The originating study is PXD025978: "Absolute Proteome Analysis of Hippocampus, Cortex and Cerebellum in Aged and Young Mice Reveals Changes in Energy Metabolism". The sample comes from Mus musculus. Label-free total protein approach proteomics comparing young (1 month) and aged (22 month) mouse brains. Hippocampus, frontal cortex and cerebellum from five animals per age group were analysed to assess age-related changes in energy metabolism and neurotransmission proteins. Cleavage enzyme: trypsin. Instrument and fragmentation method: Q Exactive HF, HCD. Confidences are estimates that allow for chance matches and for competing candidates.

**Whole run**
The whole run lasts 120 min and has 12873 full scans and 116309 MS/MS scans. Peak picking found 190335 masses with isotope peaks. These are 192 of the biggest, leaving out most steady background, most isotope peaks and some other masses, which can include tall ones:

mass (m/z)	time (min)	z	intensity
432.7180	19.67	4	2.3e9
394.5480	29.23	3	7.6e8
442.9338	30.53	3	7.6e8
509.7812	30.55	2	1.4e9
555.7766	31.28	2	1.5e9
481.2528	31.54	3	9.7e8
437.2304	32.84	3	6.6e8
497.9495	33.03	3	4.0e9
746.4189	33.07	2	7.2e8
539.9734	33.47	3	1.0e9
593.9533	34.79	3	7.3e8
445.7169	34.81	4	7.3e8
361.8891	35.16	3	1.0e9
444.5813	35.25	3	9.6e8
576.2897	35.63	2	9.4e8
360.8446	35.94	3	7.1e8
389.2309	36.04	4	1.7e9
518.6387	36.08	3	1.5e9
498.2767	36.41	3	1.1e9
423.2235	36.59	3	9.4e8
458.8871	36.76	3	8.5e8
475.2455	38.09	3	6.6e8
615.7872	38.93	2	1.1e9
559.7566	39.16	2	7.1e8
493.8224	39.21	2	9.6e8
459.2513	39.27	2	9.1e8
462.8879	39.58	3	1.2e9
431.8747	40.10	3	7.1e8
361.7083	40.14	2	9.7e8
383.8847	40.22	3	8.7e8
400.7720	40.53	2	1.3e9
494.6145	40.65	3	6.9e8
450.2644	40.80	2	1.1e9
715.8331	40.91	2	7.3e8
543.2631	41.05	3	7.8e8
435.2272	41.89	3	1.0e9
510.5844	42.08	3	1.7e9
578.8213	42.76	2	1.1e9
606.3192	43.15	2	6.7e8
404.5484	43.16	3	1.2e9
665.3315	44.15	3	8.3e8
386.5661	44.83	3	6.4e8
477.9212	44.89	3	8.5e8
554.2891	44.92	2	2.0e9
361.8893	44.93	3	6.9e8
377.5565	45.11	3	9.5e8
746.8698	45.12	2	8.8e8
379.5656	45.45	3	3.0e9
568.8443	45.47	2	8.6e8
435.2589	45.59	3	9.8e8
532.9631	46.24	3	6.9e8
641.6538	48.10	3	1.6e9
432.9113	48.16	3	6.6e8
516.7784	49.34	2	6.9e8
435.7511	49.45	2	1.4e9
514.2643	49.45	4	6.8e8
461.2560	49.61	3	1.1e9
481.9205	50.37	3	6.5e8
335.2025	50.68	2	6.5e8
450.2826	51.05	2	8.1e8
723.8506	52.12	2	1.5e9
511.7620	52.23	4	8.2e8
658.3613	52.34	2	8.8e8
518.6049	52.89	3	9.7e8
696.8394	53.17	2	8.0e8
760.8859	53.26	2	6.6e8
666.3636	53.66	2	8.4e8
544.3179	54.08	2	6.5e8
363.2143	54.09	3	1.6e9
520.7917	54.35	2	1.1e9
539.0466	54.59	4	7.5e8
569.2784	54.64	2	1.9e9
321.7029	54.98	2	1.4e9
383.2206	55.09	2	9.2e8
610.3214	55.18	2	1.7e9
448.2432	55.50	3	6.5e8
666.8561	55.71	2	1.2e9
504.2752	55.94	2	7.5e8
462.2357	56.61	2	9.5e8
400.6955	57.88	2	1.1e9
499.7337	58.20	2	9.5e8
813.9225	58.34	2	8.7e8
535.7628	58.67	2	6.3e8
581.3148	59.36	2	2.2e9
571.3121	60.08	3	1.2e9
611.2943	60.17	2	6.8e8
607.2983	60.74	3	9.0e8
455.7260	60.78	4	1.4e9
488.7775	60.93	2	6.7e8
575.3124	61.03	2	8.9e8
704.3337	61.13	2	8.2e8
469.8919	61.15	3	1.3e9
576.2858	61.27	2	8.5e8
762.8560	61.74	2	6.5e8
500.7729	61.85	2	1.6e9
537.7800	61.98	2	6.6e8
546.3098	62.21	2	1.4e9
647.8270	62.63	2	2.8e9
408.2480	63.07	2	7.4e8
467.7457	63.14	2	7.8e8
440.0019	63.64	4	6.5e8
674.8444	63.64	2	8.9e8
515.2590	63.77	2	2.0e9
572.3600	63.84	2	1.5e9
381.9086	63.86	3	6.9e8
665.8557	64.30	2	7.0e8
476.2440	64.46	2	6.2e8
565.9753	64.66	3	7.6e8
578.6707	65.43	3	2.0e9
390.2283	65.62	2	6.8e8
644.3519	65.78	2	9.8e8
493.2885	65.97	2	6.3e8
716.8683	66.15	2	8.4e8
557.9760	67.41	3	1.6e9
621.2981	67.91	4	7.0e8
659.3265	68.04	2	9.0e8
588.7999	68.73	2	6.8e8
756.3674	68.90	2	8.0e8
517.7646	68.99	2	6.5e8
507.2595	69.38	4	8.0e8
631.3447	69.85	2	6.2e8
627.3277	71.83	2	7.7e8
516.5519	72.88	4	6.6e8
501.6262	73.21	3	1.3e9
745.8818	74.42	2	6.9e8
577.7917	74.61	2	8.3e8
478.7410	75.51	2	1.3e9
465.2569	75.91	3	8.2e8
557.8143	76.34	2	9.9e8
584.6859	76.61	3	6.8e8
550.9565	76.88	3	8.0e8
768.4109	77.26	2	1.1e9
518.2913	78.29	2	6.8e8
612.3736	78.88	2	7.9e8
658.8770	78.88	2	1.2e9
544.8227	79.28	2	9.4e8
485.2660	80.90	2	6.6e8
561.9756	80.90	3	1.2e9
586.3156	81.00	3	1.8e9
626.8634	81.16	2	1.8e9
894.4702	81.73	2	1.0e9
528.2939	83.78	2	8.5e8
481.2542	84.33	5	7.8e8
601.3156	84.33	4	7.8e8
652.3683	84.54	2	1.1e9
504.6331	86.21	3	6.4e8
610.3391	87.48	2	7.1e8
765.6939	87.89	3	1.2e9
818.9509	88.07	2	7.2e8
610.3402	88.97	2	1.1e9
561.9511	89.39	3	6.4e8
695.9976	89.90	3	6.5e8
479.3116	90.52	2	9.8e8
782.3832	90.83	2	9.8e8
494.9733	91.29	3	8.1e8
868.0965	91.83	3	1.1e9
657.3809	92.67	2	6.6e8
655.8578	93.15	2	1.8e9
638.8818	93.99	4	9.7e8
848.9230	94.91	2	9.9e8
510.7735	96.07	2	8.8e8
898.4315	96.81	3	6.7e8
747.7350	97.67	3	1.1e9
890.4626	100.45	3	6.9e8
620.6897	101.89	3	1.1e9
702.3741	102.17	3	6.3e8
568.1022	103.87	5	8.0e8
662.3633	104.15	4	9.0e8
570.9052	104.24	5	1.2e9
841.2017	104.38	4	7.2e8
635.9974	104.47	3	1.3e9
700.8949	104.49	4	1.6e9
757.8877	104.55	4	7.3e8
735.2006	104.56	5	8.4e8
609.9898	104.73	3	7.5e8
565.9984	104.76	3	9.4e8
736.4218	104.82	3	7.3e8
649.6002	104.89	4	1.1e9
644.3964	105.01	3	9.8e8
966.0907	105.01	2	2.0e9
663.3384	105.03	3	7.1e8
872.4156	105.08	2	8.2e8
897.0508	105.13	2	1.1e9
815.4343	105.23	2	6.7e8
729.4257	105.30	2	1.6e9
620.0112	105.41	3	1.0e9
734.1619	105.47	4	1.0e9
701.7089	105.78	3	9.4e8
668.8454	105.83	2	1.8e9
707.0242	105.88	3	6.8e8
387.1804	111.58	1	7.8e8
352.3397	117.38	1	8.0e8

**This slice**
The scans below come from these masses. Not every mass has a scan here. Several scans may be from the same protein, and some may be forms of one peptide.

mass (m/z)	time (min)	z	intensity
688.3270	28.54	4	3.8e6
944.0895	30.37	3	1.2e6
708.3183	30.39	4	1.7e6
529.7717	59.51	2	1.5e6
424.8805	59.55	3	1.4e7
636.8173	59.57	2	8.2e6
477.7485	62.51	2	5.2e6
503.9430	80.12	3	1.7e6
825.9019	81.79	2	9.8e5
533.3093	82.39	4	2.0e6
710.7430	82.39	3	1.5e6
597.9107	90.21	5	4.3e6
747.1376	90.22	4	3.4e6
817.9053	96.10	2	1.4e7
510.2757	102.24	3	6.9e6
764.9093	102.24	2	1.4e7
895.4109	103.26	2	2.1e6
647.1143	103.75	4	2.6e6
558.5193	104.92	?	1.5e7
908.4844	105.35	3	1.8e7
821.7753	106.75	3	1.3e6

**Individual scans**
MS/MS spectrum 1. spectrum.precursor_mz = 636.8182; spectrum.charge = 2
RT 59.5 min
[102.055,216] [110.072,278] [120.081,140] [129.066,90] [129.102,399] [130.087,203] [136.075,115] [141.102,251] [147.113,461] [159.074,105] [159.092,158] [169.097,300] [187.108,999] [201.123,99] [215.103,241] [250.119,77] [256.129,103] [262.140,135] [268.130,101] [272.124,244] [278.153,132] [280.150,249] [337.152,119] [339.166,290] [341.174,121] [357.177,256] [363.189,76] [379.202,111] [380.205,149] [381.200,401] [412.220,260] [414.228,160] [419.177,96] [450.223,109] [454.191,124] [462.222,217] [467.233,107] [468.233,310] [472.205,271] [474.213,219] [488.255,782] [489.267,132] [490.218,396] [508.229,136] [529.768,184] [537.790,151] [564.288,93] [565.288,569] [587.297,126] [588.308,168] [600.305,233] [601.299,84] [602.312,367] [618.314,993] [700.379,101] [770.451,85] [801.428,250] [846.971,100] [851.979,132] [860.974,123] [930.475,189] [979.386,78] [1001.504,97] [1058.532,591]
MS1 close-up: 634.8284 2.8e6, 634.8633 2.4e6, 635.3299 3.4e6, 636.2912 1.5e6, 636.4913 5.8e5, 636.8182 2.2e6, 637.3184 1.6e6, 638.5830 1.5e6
What each peak is: 147.113 [y1 +K], 250.119 [y2 +C], 337.152 [y3 +S], 474.213 [y4 +H], 587.297 [y5 +L], 700.379 [y6 +L], 801.428 [y7 +T], 930.475 [y8 +E], 1001.504 [y9 +A], 1058.532 [y10 +G], 529.768 [y10++], 215.103 [b2 +DV], 272.124 [b3 +G], 472.205 [b5 +AE], 129.102 [y1-H2O], 130.087 [y1-NH3], 454.191 [b5-H2O], 187.108 [a2], 357.177 [int(VGAE)], 102.055 [Imm-E], 110.072 [Imm-H]
What it could be:
1) DVGAETLLHSCK	confident, 99%

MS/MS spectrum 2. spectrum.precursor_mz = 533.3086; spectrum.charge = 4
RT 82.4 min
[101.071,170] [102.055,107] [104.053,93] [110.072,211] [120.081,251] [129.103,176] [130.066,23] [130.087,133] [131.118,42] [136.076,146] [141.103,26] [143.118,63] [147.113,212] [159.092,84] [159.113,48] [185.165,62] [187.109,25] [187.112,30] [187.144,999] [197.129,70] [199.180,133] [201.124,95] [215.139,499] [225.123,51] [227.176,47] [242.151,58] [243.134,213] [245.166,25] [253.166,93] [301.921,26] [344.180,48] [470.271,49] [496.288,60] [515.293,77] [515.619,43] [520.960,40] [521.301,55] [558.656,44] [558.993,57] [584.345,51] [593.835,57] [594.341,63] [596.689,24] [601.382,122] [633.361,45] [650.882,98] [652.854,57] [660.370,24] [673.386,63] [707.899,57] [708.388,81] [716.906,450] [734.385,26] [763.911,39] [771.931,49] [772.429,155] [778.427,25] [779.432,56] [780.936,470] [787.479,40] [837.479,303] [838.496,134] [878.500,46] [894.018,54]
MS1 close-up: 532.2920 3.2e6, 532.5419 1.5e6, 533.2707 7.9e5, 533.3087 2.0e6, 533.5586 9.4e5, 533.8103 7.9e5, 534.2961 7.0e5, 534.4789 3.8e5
What each peak is: 147.113 [y1 +K], 601.382 [y5], 787.479 [y7 +SV], 673.386 [y12++], 716.906 [y13++ +S], 780.936 [y14++ +Q], 520.960 [y14+++], 837.479 [y15++ +L], 558.656 [y15+++], 894.018 [y16++ +L], 215.139 [b2 +TL], 344.180 [b3 +E], 129.103 [y1-H2O], 130.087 [y1-NH3], 707.899 [y13-H2O++], 708.388 [y13-NH3++], 771.931 [y14-H2O++], 772.429 [y14-NH3++], 197.129 [b2-H2O], 187.144 [a2], 159.113 [int(SV-CO)], 187.109 [int(SV)], 199.180 [int(LL-CO)], 225.123 [int(LE-H2O)], 227.176 [int(LL)], 242.151 [int(LQ)], 243.134 [int(LE)], 101.071 [Imm-Q], 102.055 [Imm-E], 104.053 [Imm-M], 558.993 [y15+++ isotope]
What it could be:
1) TLELLQSTRIGMSVNALRK	confident, 99%

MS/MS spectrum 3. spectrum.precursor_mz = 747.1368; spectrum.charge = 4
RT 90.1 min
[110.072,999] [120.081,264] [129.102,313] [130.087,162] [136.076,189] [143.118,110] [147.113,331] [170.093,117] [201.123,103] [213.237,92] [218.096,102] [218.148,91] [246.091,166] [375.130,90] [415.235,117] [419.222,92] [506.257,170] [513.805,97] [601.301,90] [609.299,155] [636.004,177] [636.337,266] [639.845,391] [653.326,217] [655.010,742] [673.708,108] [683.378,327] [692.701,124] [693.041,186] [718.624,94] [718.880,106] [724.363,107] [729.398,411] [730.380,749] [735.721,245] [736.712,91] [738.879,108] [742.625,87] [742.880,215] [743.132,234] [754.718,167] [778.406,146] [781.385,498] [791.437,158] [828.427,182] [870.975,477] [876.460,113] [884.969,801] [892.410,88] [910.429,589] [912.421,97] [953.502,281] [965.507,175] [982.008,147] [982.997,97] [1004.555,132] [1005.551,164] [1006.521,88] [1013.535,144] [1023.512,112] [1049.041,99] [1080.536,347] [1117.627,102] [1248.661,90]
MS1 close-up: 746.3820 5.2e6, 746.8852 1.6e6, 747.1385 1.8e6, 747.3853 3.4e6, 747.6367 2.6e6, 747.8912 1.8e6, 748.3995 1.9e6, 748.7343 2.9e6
What each peak is: 147.113 [y1 +K], 218.148 [y2 +A], 419.222 [y5 +GSG], 506.257 [y6 +S], 653.326 [y7 +F], 724.363 [y8 +A], 781.385 [y9 +G], 910.429 [y10 +E], 1023.512 [y11 +I], 1080.536 [y12 +G], 609.299 [y13++ +H], 828.427 [b13++], 884.969 [b14++ +L], 953.502 [b15++ +H], 636.004 [b15+++], 982.008 [b16++ +G], 655.010 [b16+++], 692.701 [b17+++ +I], 735.721 [b18+++ +E], 754.718 [b19+++ +G], 778.406 [b20+++ +A], 129.102 [y1-H2O], 130.087 [y1-NH3], 892.410 [y10-H2O], 876.460 [b14-NH3++], 201.123 [a2], 742.625 [prec-H2O++++], 742.880 [prec-NH3++++], 110.072 [Imm-H], 120.081 [Imm-F], 136.076 [Imm-Y], 636.337 [b15+++ isotope], 693.041 [b17+++ isotope], 743.132 [prec-NH3++++ isotope]
What it could be:
1) DILMHRWRYPSLSLHGIEGAFSGSGAK	confident, 99%

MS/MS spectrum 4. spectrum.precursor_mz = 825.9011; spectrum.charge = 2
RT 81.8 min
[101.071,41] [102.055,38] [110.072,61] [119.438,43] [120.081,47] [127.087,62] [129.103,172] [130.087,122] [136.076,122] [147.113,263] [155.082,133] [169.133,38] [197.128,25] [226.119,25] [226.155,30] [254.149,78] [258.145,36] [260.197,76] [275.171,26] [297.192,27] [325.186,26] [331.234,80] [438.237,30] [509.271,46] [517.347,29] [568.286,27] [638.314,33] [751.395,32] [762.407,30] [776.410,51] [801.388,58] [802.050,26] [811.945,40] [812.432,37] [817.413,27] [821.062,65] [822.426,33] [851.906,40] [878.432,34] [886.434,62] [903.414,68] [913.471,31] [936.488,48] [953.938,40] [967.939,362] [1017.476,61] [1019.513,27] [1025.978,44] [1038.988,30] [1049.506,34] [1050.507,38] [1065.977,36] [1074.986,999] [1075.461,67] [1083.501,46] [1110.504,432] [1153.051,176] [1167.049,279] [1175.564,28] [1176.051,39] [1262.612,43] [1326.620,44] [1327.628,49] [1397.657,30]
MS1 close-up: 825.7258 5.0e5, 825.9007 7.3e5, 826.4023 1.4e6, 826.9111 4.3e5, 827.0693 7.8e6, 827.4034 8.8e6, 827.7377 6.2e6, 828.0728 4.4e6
What each peak is: 147.113 [y1 +K], 275.171 [y2 +Q], 438.237 [y3 +Y], 509.271 [y4 +A], 638.314 [y5 +E], 751.395 [y6 +L], 822.426 [y7 +A], 936.488 [y8 +N], 1083.501 [y9 +M[+15.9949]], 1326.620 [y11 +GW], 1397.657 [y12 +A], 155.082 [b2 +GP], 254.149 [b3 +V], 325.186 [b4 +A], 568.286 [b6 +GW], 129.103 [y1-H2O], 130.087 [y1-NH3], 258.145 [y2-NH3], 1019.513 [y9-CH4SO], 1262.612 [y11-CH4SO], 127.087 [a2], 226.155 [a3], 297.192 [a4], 101.071 [Imm-Q], 102.055 [Imm-E], 136.076 [Imm-Y], 1327.628 [y11 isotope]
What it could be:
1) GPVAGWM[+15.9949]NALEAYQK	confident, 99%

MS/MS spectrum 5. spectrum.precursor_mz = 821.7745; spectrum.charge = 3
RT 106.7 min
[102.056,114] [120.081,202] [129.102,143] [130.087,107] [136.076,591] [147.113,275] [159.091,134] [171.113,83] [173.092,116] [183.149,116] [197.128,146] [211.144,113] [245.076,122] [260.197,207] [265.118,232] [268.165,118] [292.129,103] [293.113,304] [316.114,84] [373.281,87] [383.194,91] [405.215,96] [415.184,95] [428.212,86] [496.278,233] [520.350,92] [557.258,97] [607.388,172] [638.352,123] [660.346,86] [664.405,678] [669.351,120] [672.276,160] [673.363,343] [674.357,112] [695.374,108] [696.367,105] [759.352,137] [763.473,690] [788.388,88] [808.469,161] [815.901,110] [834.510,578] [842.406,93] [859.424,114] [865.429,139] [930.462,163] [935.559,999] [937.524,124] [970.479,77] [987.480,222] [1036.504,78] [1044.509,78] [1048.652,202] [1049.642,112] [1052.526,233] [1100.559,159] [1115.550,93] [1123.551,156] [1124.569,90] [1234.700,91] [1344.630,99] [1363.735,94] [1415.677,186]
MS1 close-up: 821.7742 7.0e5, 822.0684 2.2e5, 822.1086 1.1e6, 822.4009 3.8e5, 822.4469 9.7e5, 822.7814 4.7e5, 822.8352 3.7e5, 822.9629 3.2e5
What each peak is: 147.113 [y1 +K], 260.197 [y2 +L], 373.281 [y3 +I], 520.350 [y4 +F], 607.388 [y5 +S], 664.405 [y6 +G], 763.473 [y7 +V], 834.510 [y8 +A], 935.559 [y9 +T], 1048.652 [y10 +I], 1234.700 [y12 +DA], 1363.735 [y13 +E], 293.113 [b2 +YE], 673.363 [b6], 788.388 [b7 +D], 859.424 [b8 +A], 930.462 [b9 +A], 987.480 [b10 +G], 1100.559 [b11 +I], 1344.630 [b13 +ED], 1415.677 [b14 +A], 129.102 [y1-H2O], 130.087 [y1-NH3], 265.118 [a2], 171.113 [int(LG)], 173.092 [int(TA)], 183.149 [int(PL-CO)], 211.144 [int(PL)], 245.076 [int(ED)], 268.165 [int(PLG)], 292.129 [int(GSF)], 316.114 [int(EDA)], 405.215 [int(GSFI)], 415.184 [int(GIED)], 496.278 [int(PLGLD)], 102.056 [Imm-E], 120.081 [Imm-F], 136.076 [Imm-Y]
What it could be:
1) YEPLGLDAAGIEDAITAVGSFILK	confident, 99%

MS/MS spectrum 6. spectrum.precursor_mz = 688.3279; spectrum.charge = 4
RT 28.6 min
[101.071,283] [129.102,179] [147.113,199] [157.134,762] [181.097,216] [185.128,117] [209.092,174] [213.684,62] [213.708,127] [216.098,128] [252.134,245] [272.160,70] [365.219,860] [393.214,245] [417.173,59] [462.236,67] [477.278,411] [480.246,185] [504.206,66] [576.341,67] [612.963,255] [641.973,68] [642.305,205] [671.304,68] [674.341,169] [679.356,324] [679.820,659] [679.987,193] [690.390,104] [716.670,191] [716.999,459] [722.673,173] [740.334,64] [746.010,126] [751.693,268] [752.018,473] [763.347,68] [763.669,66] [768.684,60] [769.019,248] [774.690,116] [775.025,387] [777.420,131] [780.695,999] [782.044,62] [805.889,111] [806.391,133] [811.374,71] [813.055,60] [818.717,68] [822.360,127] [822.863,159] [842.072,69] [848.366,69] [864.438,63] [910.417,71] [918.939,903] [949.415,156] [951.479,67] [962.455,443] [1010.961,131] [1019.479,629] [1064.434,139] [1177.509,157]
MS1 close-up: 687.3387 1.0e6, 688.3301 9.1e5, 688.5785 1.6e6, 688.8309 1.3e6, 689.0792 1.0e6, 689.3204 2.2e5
What each peak is: 147.113 [y1 +K], 477.278 [y4 +SSR], 576.341 [y5 +V], 690.390 [y6 +N], 777.420 [y7 +S], 951.479 [y9 +SS], 805.889 [y15++], 918.939 [y17++ +PE], 612.963 [y17+++], 962.455 [y18++ +S], 641.973 [y18+++], 1019.479 [y19++ +N], 679.987 [y19+++], 722.673 [y20+++ +Q], 751.693 [y21+++ +S], 780.695 [y22+++ +S], 842.072 [y24+++ +AI], 129.102 [y1-H2O], 910.417 [y17-NH3++], 1010.961 [y19-NH3++], 209.092 [b2-H2O], 393.214 [b4-H2O], 480.246 [b5-H2O], 740.334 [b14-NH3++], 157.134 [int(AI-CO)], 185.128 [int(AI)], 216.098 [int(SQ)], 272.160 [int(AIS)], 417.173 [int(SSQN)], 101.071 [Imm-Q], 806.391 [y15++ isotope]
What it could be:
1) EPAISSQNSPEAREESSSSSNVSSRK	confident, 99%

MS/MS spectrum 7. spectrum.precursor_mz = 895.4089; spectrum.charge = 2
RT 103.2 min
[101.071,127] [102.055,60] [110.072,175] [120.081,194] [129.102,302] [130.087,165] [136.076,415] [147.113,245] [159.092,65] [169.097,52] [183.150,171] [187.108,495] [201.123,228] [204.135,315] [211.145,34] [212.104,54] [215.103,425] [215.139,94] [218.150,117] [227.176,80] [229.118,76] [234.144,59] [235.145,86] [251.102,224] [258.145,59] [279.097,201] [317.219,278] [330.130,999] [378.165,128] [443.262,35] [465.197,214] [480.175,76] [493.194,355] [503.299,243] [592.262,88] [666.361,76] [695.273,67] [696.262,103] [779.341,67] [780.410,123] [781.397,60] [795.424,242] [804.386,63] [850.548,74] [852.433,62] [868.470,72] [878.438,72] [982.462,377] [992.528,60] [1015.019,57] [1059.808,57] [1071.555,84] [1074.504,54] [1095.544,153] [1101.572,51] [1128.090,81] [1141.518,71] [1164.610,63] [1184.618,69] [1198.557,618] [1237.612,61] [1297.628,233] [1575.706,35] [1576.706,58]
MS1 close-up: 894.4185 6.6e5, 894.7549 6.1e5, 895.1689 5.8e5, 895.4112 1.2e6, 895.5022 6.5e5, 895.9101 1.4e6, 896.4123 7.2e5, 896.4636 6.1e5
What each peak is: 147.113 [y1 +K], 204.135 [y2 +G], 317.219 [y3 +L], 503.299 [y4 +W], 666.361 [y5 +Y], 780.410 [y6 +N], 982.462 [y8 +SD], 1095.544 [y9 +I], 1198.557 [y10 +C], 1297.628 [y11 +V], 1575.706 [y13 +DY], 215.103 [b2 +DV], 330.130 [b3 +D], 493.194 [b4 +Y], 592.262 [b5 +V], 695.273 [b6 +C], 129.102 [y1-H2O], 130.087 [y1-NH3], 187.108 [a2], 465.197 [a4], 201.123 [int(IS)], 251.102 [int(DY-CO)], 279.097 [int(DY)], 378.165 [int(VDY)], 480.175 [int(SDNY)], 136.076 [Imm-Y], 159.092 [Imm-W], 1576.706 [y13 isotope]
What it could be:
1) DVDYVCISDNYWLGK	confident, 99%

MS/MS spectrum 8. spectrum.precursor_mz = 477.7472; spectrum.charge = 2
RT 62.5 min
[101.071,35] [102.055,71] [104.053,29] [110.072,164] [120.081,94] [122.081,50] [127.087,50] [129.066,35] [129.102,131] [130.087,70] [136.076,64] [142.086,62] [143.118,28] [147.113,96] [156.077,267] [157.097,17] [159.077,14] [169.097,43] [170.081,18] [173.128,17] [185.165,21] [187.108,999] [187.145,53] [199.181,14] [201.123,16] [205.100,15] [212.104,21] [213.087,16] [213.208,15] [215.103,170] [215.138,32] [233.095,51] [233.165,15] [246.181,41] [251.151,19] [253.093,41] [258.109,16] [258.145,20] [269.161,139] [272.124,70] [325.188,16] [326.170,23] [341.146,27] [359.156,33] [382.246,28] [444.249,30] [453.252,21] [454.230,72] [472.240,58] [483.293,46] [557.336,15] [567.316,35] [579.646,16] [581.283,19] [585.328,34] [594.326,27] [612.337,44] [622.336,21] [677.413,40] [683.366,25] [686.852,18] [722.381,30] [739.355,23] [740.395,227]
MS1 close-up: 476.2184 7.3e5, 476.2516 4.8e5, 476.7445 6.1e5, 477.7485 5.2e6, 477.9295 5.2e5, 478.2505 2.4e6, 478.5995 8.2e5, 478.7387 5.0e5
Relative to scan 1, the neutral mass is about 318.14 Da lighter. The peaks in common include scan 1's b2 and b3. Moved by the same mass: scan 1's y4 to 156.077 (y1 here), y5 to 269.161 (y2 here), y6 to 382.246 (y3 here), y7 to 483.293 (y4 here), y8 to 612.337 (y5 here).
What each peak is: 156.077 [y1 +H], 269.161 [y2 +L], 382.246 [y3 +L], 483.293 [y4 +T], 612.337 [y5 +E], 683.366 [y6 +A], 740.395 [y7 +G], 215.103 [b2 +DV], 272.124 [b3 +G], 251.151 [y2-H2O], 594.326 [y5-H2O], 722.381 [y7-H2O], 187.108 [a2], 101.071 [int(GA-CO)], 129.066 [int(GA)], 129.102 [int(VG-CO)], 157.097 [int(VG)], 187.145 [int(TL-CO)], 215.138 [int(TL)], 258.109 [int(GAE)], 359.156 [int(GAET)], 102.055 [Imm-E], 110.072 [Imm-H]
What it could be:
1) DVGAETLLH	confident, 99%

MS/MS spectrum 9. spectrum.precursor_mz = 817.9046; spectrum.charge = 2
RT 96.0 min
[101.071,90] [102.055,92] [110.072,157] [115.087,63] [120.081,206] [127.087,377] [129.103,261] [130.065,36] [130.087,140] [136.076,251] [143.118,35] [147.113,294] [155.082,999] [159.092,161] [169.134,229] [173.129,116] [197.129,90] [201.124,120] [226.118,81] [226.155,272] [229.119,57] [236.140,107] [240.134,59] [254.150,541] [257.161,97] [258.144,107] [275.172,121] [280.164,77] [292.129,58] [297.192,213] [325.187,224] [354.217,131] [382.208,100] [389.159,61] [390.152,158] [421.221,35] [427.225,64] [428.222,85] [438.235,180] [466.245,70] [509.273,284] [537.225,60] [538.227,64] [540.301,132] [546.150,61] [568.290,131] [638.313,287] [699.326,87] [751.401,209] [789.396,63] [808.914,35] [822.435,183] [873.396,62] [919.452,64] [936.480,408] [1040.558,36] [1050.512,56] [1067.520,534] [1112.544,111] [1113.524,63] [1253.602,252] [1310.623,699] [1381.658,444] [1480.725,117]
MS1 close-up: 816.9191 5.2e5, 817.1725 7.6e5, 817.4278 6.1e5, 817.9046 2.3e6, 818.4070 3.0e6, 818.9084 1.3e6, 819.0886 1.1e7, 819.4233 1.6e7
Against scan 4, the neutral mass is about 15.99 Da lighter. The peaks in common include that scan's y1, y2, y3, y4, y5, y6, y7 and y8. Moved by the same mass: that scan's y9 to 1067.520, y11 to 1310.623, y12 to 1381.658.
What each peak is: 147.113 [y1 +K], 275.172 [y2 +Q], 438.235 [y3 +Y], 509.273 [y4 +A], 638.313 [y5 +E], 751.401 [y6 +L], 822.435 [y7 +A], 936.480 [y8 +N], 1067.520 [y9 +M], 1253.602 [y10 +W], 1310.623 [y11 +G], 1381.658 [y12 +A], 1480.725 [y13 +V], 789.396 [y14++ +P], 155.082 [b2 +GP], 254.150 [b3 +V], 325.187 [b4 +A], 382.208 [b5 +G], 568.290 [b6 +W], 699.326 [b7 +M], 129.103 [y1-H2O], 130.087 [y1-NH3], 257.161 [y2-H2O], 258.144 [y2-NH3], 919.452 [y8-NH3], 236.140 [b3-H2O], 127.087 [a2], 226.155 [a3], 297.192 [a4], 354.217 [a5], 169.134 [int(PV-CO)], 197.129 [int(PV)], 292.129 [int(YQ)], 101.071 [Imm-Q], 102.055 [Imm-E], 136.076 [Imm-Y], 159.092 [Imm-W]
What it could be:
1) GPVAGWMNALEAYQK	confident, 99%

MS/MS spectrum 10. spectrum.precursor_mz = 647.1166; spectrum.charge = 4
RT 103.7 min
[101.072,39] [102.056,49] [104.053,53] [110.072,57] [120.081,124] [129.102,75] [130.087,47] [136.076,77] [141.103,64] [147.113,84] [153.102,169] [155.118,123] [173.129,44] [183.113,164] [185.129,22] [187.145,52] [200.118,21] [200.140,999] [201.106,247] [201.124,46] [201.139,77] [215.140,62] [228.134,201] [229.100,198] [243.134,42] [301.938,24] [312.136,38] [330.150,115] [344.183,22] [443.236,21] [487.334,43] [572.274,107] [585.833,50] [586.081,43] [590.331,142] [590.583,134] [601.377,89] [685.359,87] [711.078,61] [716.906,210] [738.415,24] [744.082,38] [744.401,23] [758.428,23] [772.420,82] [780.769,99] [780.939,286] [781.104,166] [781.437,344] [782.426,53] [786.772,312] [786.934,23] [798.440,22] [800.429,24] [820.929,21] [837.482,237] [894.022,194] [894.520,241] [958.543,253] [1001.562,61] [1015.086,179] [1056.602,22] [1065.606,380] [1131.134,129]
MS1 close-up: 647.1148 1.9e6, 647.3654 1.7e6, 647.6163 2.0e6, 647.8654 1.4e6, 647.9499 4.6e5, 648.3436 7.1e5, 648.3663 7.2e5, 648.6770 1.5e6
Against scan 2, this peptide measures about 455.23 Da heavier. Recurring here: that scan's y1, y5, y13++, y14++, y15++ and y16++.
What each peak is: 147.113 [y1 +K], 487.334 [y4 +ALR], 601.377 [y5 +N], 716.906 [y13++], 780.939 [y14++ +Q], 837.482 [y15++ +L], 894.022 [y16++ +L], 958.543 [y17++ +E], 1015.086 [y18++ +L], 1065.606 [y19++ +T], 1131.134 [y20++ +M], 786.772 [y21+++ +P], 590.331 [y21++++], 228.134 [b2 +NI], 129.102 [y1-H2O], 130.087 [y1-NH3], 772.420 [y14-NH3++], 1056.602 [y19-H2O++], 200.140 [a2], 185.129 [int(AL)], 187.145 [int(TL-CO)], 201.106 [int(PM-CO)], 215.140 [int(TL)], 229.100 [int(PM)], 243.134 [int(LE)], 312.136 [int(PMT-H2O)], 330.150 [int(PMT)], 344.183 [int(TLE)], 443.236 [int(IPMT)], 572.274 [int(PMTLE)], 685.359 [int(PMTLEL)], 101.072 [Imm-Q], 102.056 [Imm-E], 104.053 [Imm-M], 590.583 [y21++++ isotope], 781.437 [y14++ isotope], 894.520 [y16++ isotope]
What it could be:
1) NIPMTLELLQSTRIGMSVNALRK	confident, 99%

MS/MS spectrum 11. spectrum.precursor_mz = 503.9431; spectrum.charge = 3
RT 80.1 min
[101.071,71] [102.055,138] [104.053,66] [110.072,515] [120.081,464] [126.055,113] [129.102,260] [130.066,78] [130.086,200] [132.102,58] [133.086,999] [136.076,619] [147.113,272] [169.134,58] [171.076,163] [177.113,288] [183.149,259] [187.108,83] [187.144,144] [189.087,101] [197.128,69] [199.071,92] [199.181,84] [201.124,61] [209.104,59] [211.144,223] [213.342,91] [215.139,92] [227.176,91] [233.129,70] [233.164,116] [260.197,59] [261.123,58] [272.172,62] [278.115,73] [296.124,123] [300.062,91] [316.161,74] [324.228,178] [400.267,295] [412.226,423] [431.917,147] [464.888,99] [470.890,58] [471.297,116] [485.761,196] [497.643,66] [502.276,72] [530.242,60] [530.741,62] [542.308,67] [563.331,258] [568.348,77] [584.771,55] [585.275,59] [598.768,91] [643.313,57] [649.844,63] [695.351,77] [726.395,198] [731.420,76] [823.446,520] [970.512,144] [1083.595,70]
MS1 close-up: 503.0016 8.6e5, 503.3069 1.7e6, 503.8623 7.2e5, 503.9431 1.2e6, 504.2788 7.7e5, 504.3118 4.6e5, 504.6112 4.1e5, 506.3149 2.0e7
What each peak is: 147.113 [y1 +K], 400.267 [y3 +PR], 563.331 [y4 +Y], 726.395 [y5 +Y], 823.446 [y6 +P], 412.226 [y6++], 970.512 [y7 +F], 485.761 [y7++], 1083.595 [y8 +L], 542.308 [y8++], 431.917 [y10+++ +PL], 129.102 [y1-H2O], 130.086 [y1-NH3], 199.071 [b2-H2O], 296.124 [b3-H2O], 102.055 [a1], 189.087 [a2], 183.149 [int(PL-CO)], 199.181 [int(LL-CO)], 211.144 [int(PL)], 227.176 [int(LL)], 233.129 [int(PY-CO)], 261.123 [int(PY)], 324.228 [int(PLL)], 471.297 [int(PLLF)], 568.348 [int(PLLFP)], 120.081 [Imm-F], 136.076 [Imm-Y]
What it could be:
1) ESPLLFPYYPRK	confident, 99%

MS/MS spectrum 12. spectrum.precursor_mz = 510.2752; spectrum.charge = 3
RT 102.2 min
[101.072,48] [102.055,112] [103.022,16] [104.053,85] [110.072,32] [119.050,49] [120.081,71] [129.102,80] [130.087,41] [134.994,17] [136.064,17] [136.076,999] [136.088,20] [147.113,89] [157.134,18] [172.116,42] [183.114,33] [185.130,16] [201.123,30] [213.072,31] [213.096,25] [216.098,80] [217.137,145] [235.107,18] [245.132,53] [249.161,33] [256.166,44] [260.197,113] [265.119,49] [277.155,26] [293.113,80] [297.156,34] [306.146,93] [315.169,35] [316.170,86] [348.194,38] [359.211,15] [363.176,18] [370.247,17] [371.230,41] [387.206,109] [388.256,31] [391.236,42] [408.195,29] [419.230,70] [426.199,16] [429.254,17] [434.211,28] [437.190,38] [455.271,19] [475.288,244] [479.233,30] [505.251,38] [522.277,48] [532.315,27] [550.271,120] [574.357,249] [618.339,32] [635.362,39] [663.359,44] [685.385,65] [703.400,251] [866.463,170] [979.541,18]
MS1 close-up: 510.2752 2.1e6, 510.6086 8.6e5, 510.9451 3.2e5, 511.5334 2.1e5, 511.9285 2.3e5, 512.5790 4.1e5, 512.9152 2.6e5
What each peak is: 147.113 [y1 +K], 260.197 [y2 +L], 388.256 [y3 +Q], 475.288 [y4 +S], 574.357 [y5 +V], 703.400 [y6 +E], 866.463 [y7 +Y], 979.541 [y8 +L], 245.132 [b2 +ML], 316.170 [b3 +A], 387.206 [b4 +A], 550.271 [b5 +Y], 663.359 [b6 +L], 129.102 [y1-H2O], 130.087 [y1-NH3], 370.247 [y3-H2O], 371.230 [y3-NH3], 685.385 [y6-H2O], 217.137 [a2], 359.211 [a4], 522.277 [a5], 635.362 [a6], 157.134 [int(LA-CO)], 185.130 [int(LA)], 216.098 [int(SQ)], 235.107 [int(AY)], 249.161 [int(YL-CO)], 256.166 [int(LAA)], 265.119 [int(YE-CO)], 277.155 [int(YL)], 293.113 [int(YE)], 297.156 [int(VSQ-H2O)], 306.146 [int(AAY)], 315.169 [int(VSQ)], 348.194 [int(AYL)], 419.230 [int(LAAY)], 101.072 [Imm-Q], 102.055 [Imm-E], 104.053 [Imm-M], 136.076 [Imm-Y]
What it could be:
1) MLAAYLYEVSQLK	confident, 99%

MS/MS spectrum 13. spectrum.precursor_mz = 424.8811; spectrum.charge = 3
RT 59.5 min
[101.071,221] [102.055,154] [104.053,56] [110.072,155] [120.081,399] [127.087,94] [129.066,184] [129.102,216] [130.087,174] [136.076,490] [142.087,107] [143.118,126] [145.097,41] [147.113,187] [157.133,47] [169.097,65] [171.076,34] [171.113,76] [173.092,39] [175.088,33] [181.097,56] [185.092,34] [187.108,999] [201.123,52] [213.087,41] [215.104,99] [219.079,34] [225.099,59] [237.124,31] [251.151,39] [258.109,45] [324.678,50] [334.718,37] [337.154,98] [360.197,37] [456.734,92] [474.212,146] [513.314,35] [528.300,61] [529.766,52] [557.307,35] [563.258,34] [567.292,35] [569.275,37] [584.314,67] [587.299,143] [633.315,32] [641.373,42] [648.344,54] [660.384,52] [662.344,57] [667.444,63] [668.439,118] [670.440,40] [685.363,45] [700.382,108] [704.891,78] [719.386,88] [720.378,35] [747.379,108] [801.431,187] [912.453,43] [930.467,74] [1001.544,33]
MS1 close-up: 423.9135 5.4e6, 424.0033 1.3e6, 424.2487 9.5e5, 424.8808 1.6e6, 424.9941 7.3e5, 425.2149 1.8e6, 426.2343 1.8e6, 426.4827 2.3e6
The same neutral mass as scan 1, at another charge and at about the same time. The peaks in common include scan 1's y1, y3, y4, y5, y6, y7, y8 and y10++.
What each peak is: 147.113 [y1 +K], 337.154 [y3 +SC], 474.212 [y4 +H], 587.299 [y5 +L], 700.382 [y6 +L], 801.431 [y7 +T], 930.467 [y8 +E], 529.766 [y10++ +GA], 215.104 [b2 +DV], 129.102 [y1-H2O], 130.087 [y1-NH3], 912.453 [y8-H2O], 456.734 [y8-H2O++], 187.108 [a2], 258.109 [int(GAE)], 102.055 [Imm-E], 110.072 [Imm-H]
What it could be:
1) DVGAETLLHSCK	confident, 99%

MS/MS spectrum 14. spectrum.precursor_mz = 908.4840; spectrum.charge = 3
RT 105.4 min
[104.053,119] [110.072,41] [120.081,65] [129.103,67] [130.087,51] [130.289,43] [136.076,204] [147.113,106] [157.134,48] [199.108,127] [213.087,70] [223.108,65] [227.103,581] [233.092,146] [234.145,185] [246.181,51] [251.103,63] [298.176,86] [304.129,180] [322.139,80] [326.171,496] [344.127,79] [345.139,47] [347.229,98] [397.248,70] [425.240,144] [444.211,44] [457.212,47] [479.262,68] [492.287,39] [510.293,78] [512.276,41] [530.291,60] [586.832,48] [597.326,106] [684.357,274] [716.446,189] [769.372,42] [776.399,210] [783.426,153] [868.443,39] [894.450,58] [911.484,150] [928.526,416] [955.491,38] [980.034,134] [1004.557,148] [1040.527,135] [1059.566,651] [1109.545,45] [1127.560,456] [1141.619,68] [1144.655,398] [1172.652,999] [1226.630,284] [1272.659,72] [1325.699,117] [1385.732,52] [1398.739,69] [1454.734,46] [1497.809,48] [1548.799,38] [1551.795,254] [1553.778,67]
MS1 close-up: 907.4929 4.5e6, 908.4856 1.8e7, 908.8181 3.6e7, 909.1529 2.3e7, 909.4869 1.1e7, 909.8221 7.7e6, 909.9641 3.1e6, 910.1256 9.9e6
What each peak is: 147.113 [y1 +K], 234.145 [y2 +S], 347.229 [y3 +L], 510.293 [y4 +Y], 597.326 [y5 +S], 684.357 [y6 +S], 783.426 [y7 +V], 911.484 [y8 +Q], 1040.527 [y9 +E], 1127.560 [y10 +S], 1226.630 [y11 +V], 1325.699 [y12 +V], 1454.734 [y13 +E], 1551.795 [y14 +P], 776.399 [y14++], 716.446 [b6], 928.526 [b8 +PD], 1059.566 [b9 +M], 530.291 [b9++], 1172.652 [b10 +I], 586.832 [b10++], 1398.739 [b12 +PE], 1497.809 [b13 +V], 129.103 [y1-H2O], 130.087 [y1-NH3], 492.287 [y4-H2O], 894.450 [y8-NH3], 1109.545 [y10-H2O], 1144.655 [a10], 199.108 [int(PE-CO)], 213.087 [int(PD)], 223.108 [int(SY-CO)], 227.103 [int(PE)], 233.092 [int(SY-H2O)], 251.103 [int(SY)], 326.171 [int(PEV)], 344.127 [int(PDM)], 345.139 [int(SEQ)], 425.240 [int(LVPD)], 444.211 [int(VSEQ)], 457.212 [int(PDMI)], 512.276 [int(PEVVS)], 104.053 [Imm-M], 120.081 [Imm-F], 136.076 [Imm-Y]
What it could be:
1) FSIRLVPDMIPEVVSEQVSSYLSK	confident, 99%

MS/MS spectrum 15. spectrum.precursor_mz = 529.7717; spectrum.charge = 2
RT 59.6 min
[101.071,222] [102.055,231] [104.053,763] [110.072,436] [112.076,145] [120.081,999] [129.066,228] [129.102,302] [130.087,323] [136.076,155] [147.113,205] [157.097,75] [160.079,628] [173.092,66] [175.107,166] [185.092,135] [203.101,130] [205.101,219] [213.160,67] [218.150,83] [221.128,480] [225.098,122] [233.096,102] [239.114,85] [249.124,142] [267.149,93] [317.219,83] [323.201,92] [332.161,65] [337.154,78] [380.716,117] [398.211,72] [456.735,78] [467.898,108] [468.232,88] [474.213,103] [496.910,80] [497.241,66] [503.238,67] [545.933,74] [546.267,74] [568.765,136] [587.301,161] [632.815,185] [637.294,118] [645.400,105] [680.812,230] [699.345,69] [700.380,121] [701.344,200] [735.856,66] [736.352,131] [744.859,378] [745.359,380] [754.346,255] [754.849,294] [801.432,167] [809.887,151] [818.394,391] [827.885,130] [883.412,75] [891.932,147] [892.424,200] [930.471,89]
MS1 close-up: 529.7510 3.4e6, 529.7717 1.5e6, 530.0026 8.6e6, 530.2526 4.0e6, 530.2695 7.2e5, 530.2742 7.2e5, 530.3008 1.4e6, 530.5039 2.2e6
Relative to scan 13, this peptide measures about 214.09 Da lighter. Recurring here: scan 13's y1, y3, y4, y5, y6, y7 and y8.
What each peak is: 147.113 [y1 +K], 337.154 [y3 +SC], 474.213 [y4 +H], 587.301 [y5 +L], 700.380 [y6 +L], 801.432 [y7 +T], 930.471 [y8 +E], 129.066 [b2 +GA], 129.102 [y1-H2O], 130.087 [y1-NH3], 233.096 [y2-NH3], 456.735 [y8-H2O++], 101.071 [a2], 102.055 [Imm-E], 110.072 [Imm-H]
What it could be:
1) GAETLLHSCK	confident, 99%

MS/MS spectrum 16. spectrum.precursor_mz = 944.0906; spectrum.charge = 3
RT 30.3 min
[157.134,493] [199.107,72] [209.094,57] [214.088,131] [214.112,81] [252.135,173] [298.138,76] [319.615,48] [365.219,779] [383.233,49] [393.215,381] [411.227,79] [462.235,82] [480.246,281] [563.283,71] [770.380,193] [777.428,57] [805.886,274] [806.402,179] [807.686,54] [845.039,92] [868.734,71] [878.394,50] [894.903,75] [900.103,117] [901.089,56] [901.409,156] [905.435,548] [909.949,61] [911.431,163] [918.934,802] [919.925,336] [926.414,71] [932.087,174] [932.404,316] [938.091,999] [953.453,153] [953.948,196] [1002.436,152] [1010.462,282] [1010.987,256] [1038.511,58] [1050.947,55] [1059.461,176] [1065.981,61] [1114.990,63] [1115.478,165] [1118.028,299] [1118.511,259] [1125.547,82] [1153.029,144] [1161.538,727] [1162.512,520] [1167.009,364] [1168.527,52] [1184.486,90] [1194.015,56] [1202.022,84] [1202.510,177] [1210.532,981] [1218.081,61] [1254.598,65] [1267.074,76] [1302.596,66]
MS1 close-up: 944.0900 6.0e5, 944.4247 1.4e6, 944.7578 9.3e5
Compared with scan 6, the neutral mass is about 79.97 Da heavier. The peaks in common include that scan's y7, y15++ and y17++. Shifted by that mass, divided by the ion's charge: that scan's y18++ to 1002.436, y19++ to 1059.461.
What each peak is: 777.428 [y7], 1038.511 [y10 +SSS], 1125.547 [y11 +S], 563.283 [y11++], 1254.598 [y12 +E], 770.380 [y14++ +RE], 805.886 [y15++ +A], 918.934 [y17++ +PE], 1002.436 [y18++ +S[+79.9663]], 1059.461 [y19++ +N], 1167.009 [y21++ +SQ], 1210.532 [y22++ +S], 1267.074 [y23++ +I], 1302.596 [y24++ +A], 298.138 [b3 +EPA], 411.227 [b4 +I], 909.949 [y17-H2O++], 953.453 [y18-H3PO4++], 1010.462 [y19-H3PO4++], 1050.947 [y19-NH3++], 1114.990 [y20-NH3++], 1118.028 [y21-H3PO4++], 1161.538 [y22-H3PO4++], 1202.022 [y22-NH3++], 1218.081 [y23-H3PO4++], 209.094 [b2-H2O], 393.215 [b4-H2O], 480.246 [b5-H2O], 199.107 [a2], 383.233 [a4], 911.431 [prec-H3PO4+++], 938.091 [prec-H2O+++], 953.948 [y18-H3PO4++ isotope]
What it could be:
1) EPAISSQNS[+79.9663]PEAREESSSSSNVSSRK	confident, 98%

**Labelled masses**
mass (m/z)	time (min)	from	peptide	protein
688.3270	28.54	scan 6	EPAISSQNSPEAREESSSSSNVSSRK	Tcea1
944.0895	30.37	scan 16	EPAISSQNS[+79.9663]PEAREESSSSSNVSSRK	Tcea1
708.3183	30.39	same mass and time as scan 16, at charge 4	EPAISSQNS[+79.9663]PEAREESSSSSNVSSRK	Tcea1
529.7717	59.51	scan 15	GAETLLHSCK	Cndp2
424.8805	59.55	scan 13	DVGAETLLHSCK	Cndp2
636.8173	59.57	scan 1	DVGAETLLHSCK	Cndp2
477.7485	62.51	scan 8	DVGAETLLH	Cndp2
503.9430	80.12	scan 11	ESPLLFPYYPRK	Anapc4
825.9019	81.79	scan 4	GPVAGWM[+15.9949]NALEAYQK	Cndp2
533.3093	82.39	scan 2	TLELLQSTRIGMSVNALRK	Tcea1
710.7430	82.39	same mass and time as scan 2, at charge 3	TLELLQSTRIGMSVNALRK	Tcea1
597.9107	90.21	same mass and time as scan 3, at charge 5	DILMHRWRYPSLSLHGIEGAFSGSGAK	Cndp2
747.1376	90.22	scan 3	DILMHRWRYPSLSLHGIEGAFSGSGAK	Cndp2
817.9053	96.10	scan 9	GPVAGWMNALEAYQK	Cndp2
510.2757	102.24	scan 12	MLAAYLYEVSQLK	Cndp2
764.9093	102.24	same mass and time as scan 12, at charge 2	MLAAYLYEVSQLK	Cndp2
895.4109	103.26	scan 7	DVDYVCISDNYWLGK	Cndp2
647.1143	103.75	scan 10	NIPMTLELLQSTRIGMSVNALRK	Tcea1
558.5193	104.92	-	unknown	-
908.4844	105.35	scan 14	FSIRLVPDMIPEVVSEQVSSYLSK	Cndp2
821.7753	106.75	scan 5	YEPLGLDAAGIEDAITAVGSFILK	Anapc4

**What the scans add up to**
- Scans 1, 3, 4, 7, 8, 9, 12, 13, 14 and 15: 8 peptides of Cytosolic non-specific dipeptidase (Cndp2, Q9D1A2). These scans cover residues 135-149, 187-201, 290-301, 303-329, 340-363 and 462-474 of its 475 residues.
- Scans 2, 6, 10 and 16: 3 peptides of Transcription elongation factor A protein 1 (Tcea1, P10711). These scans cover residues 33-55 and 92-117 of its 301 residues.
- Scans 5 and 11: 2 peptides of Anaphase-promoting complex subunit 4 (Anapc4, Q91W96). These scans cover residues 376-399 and 509-520 of its 807 residues.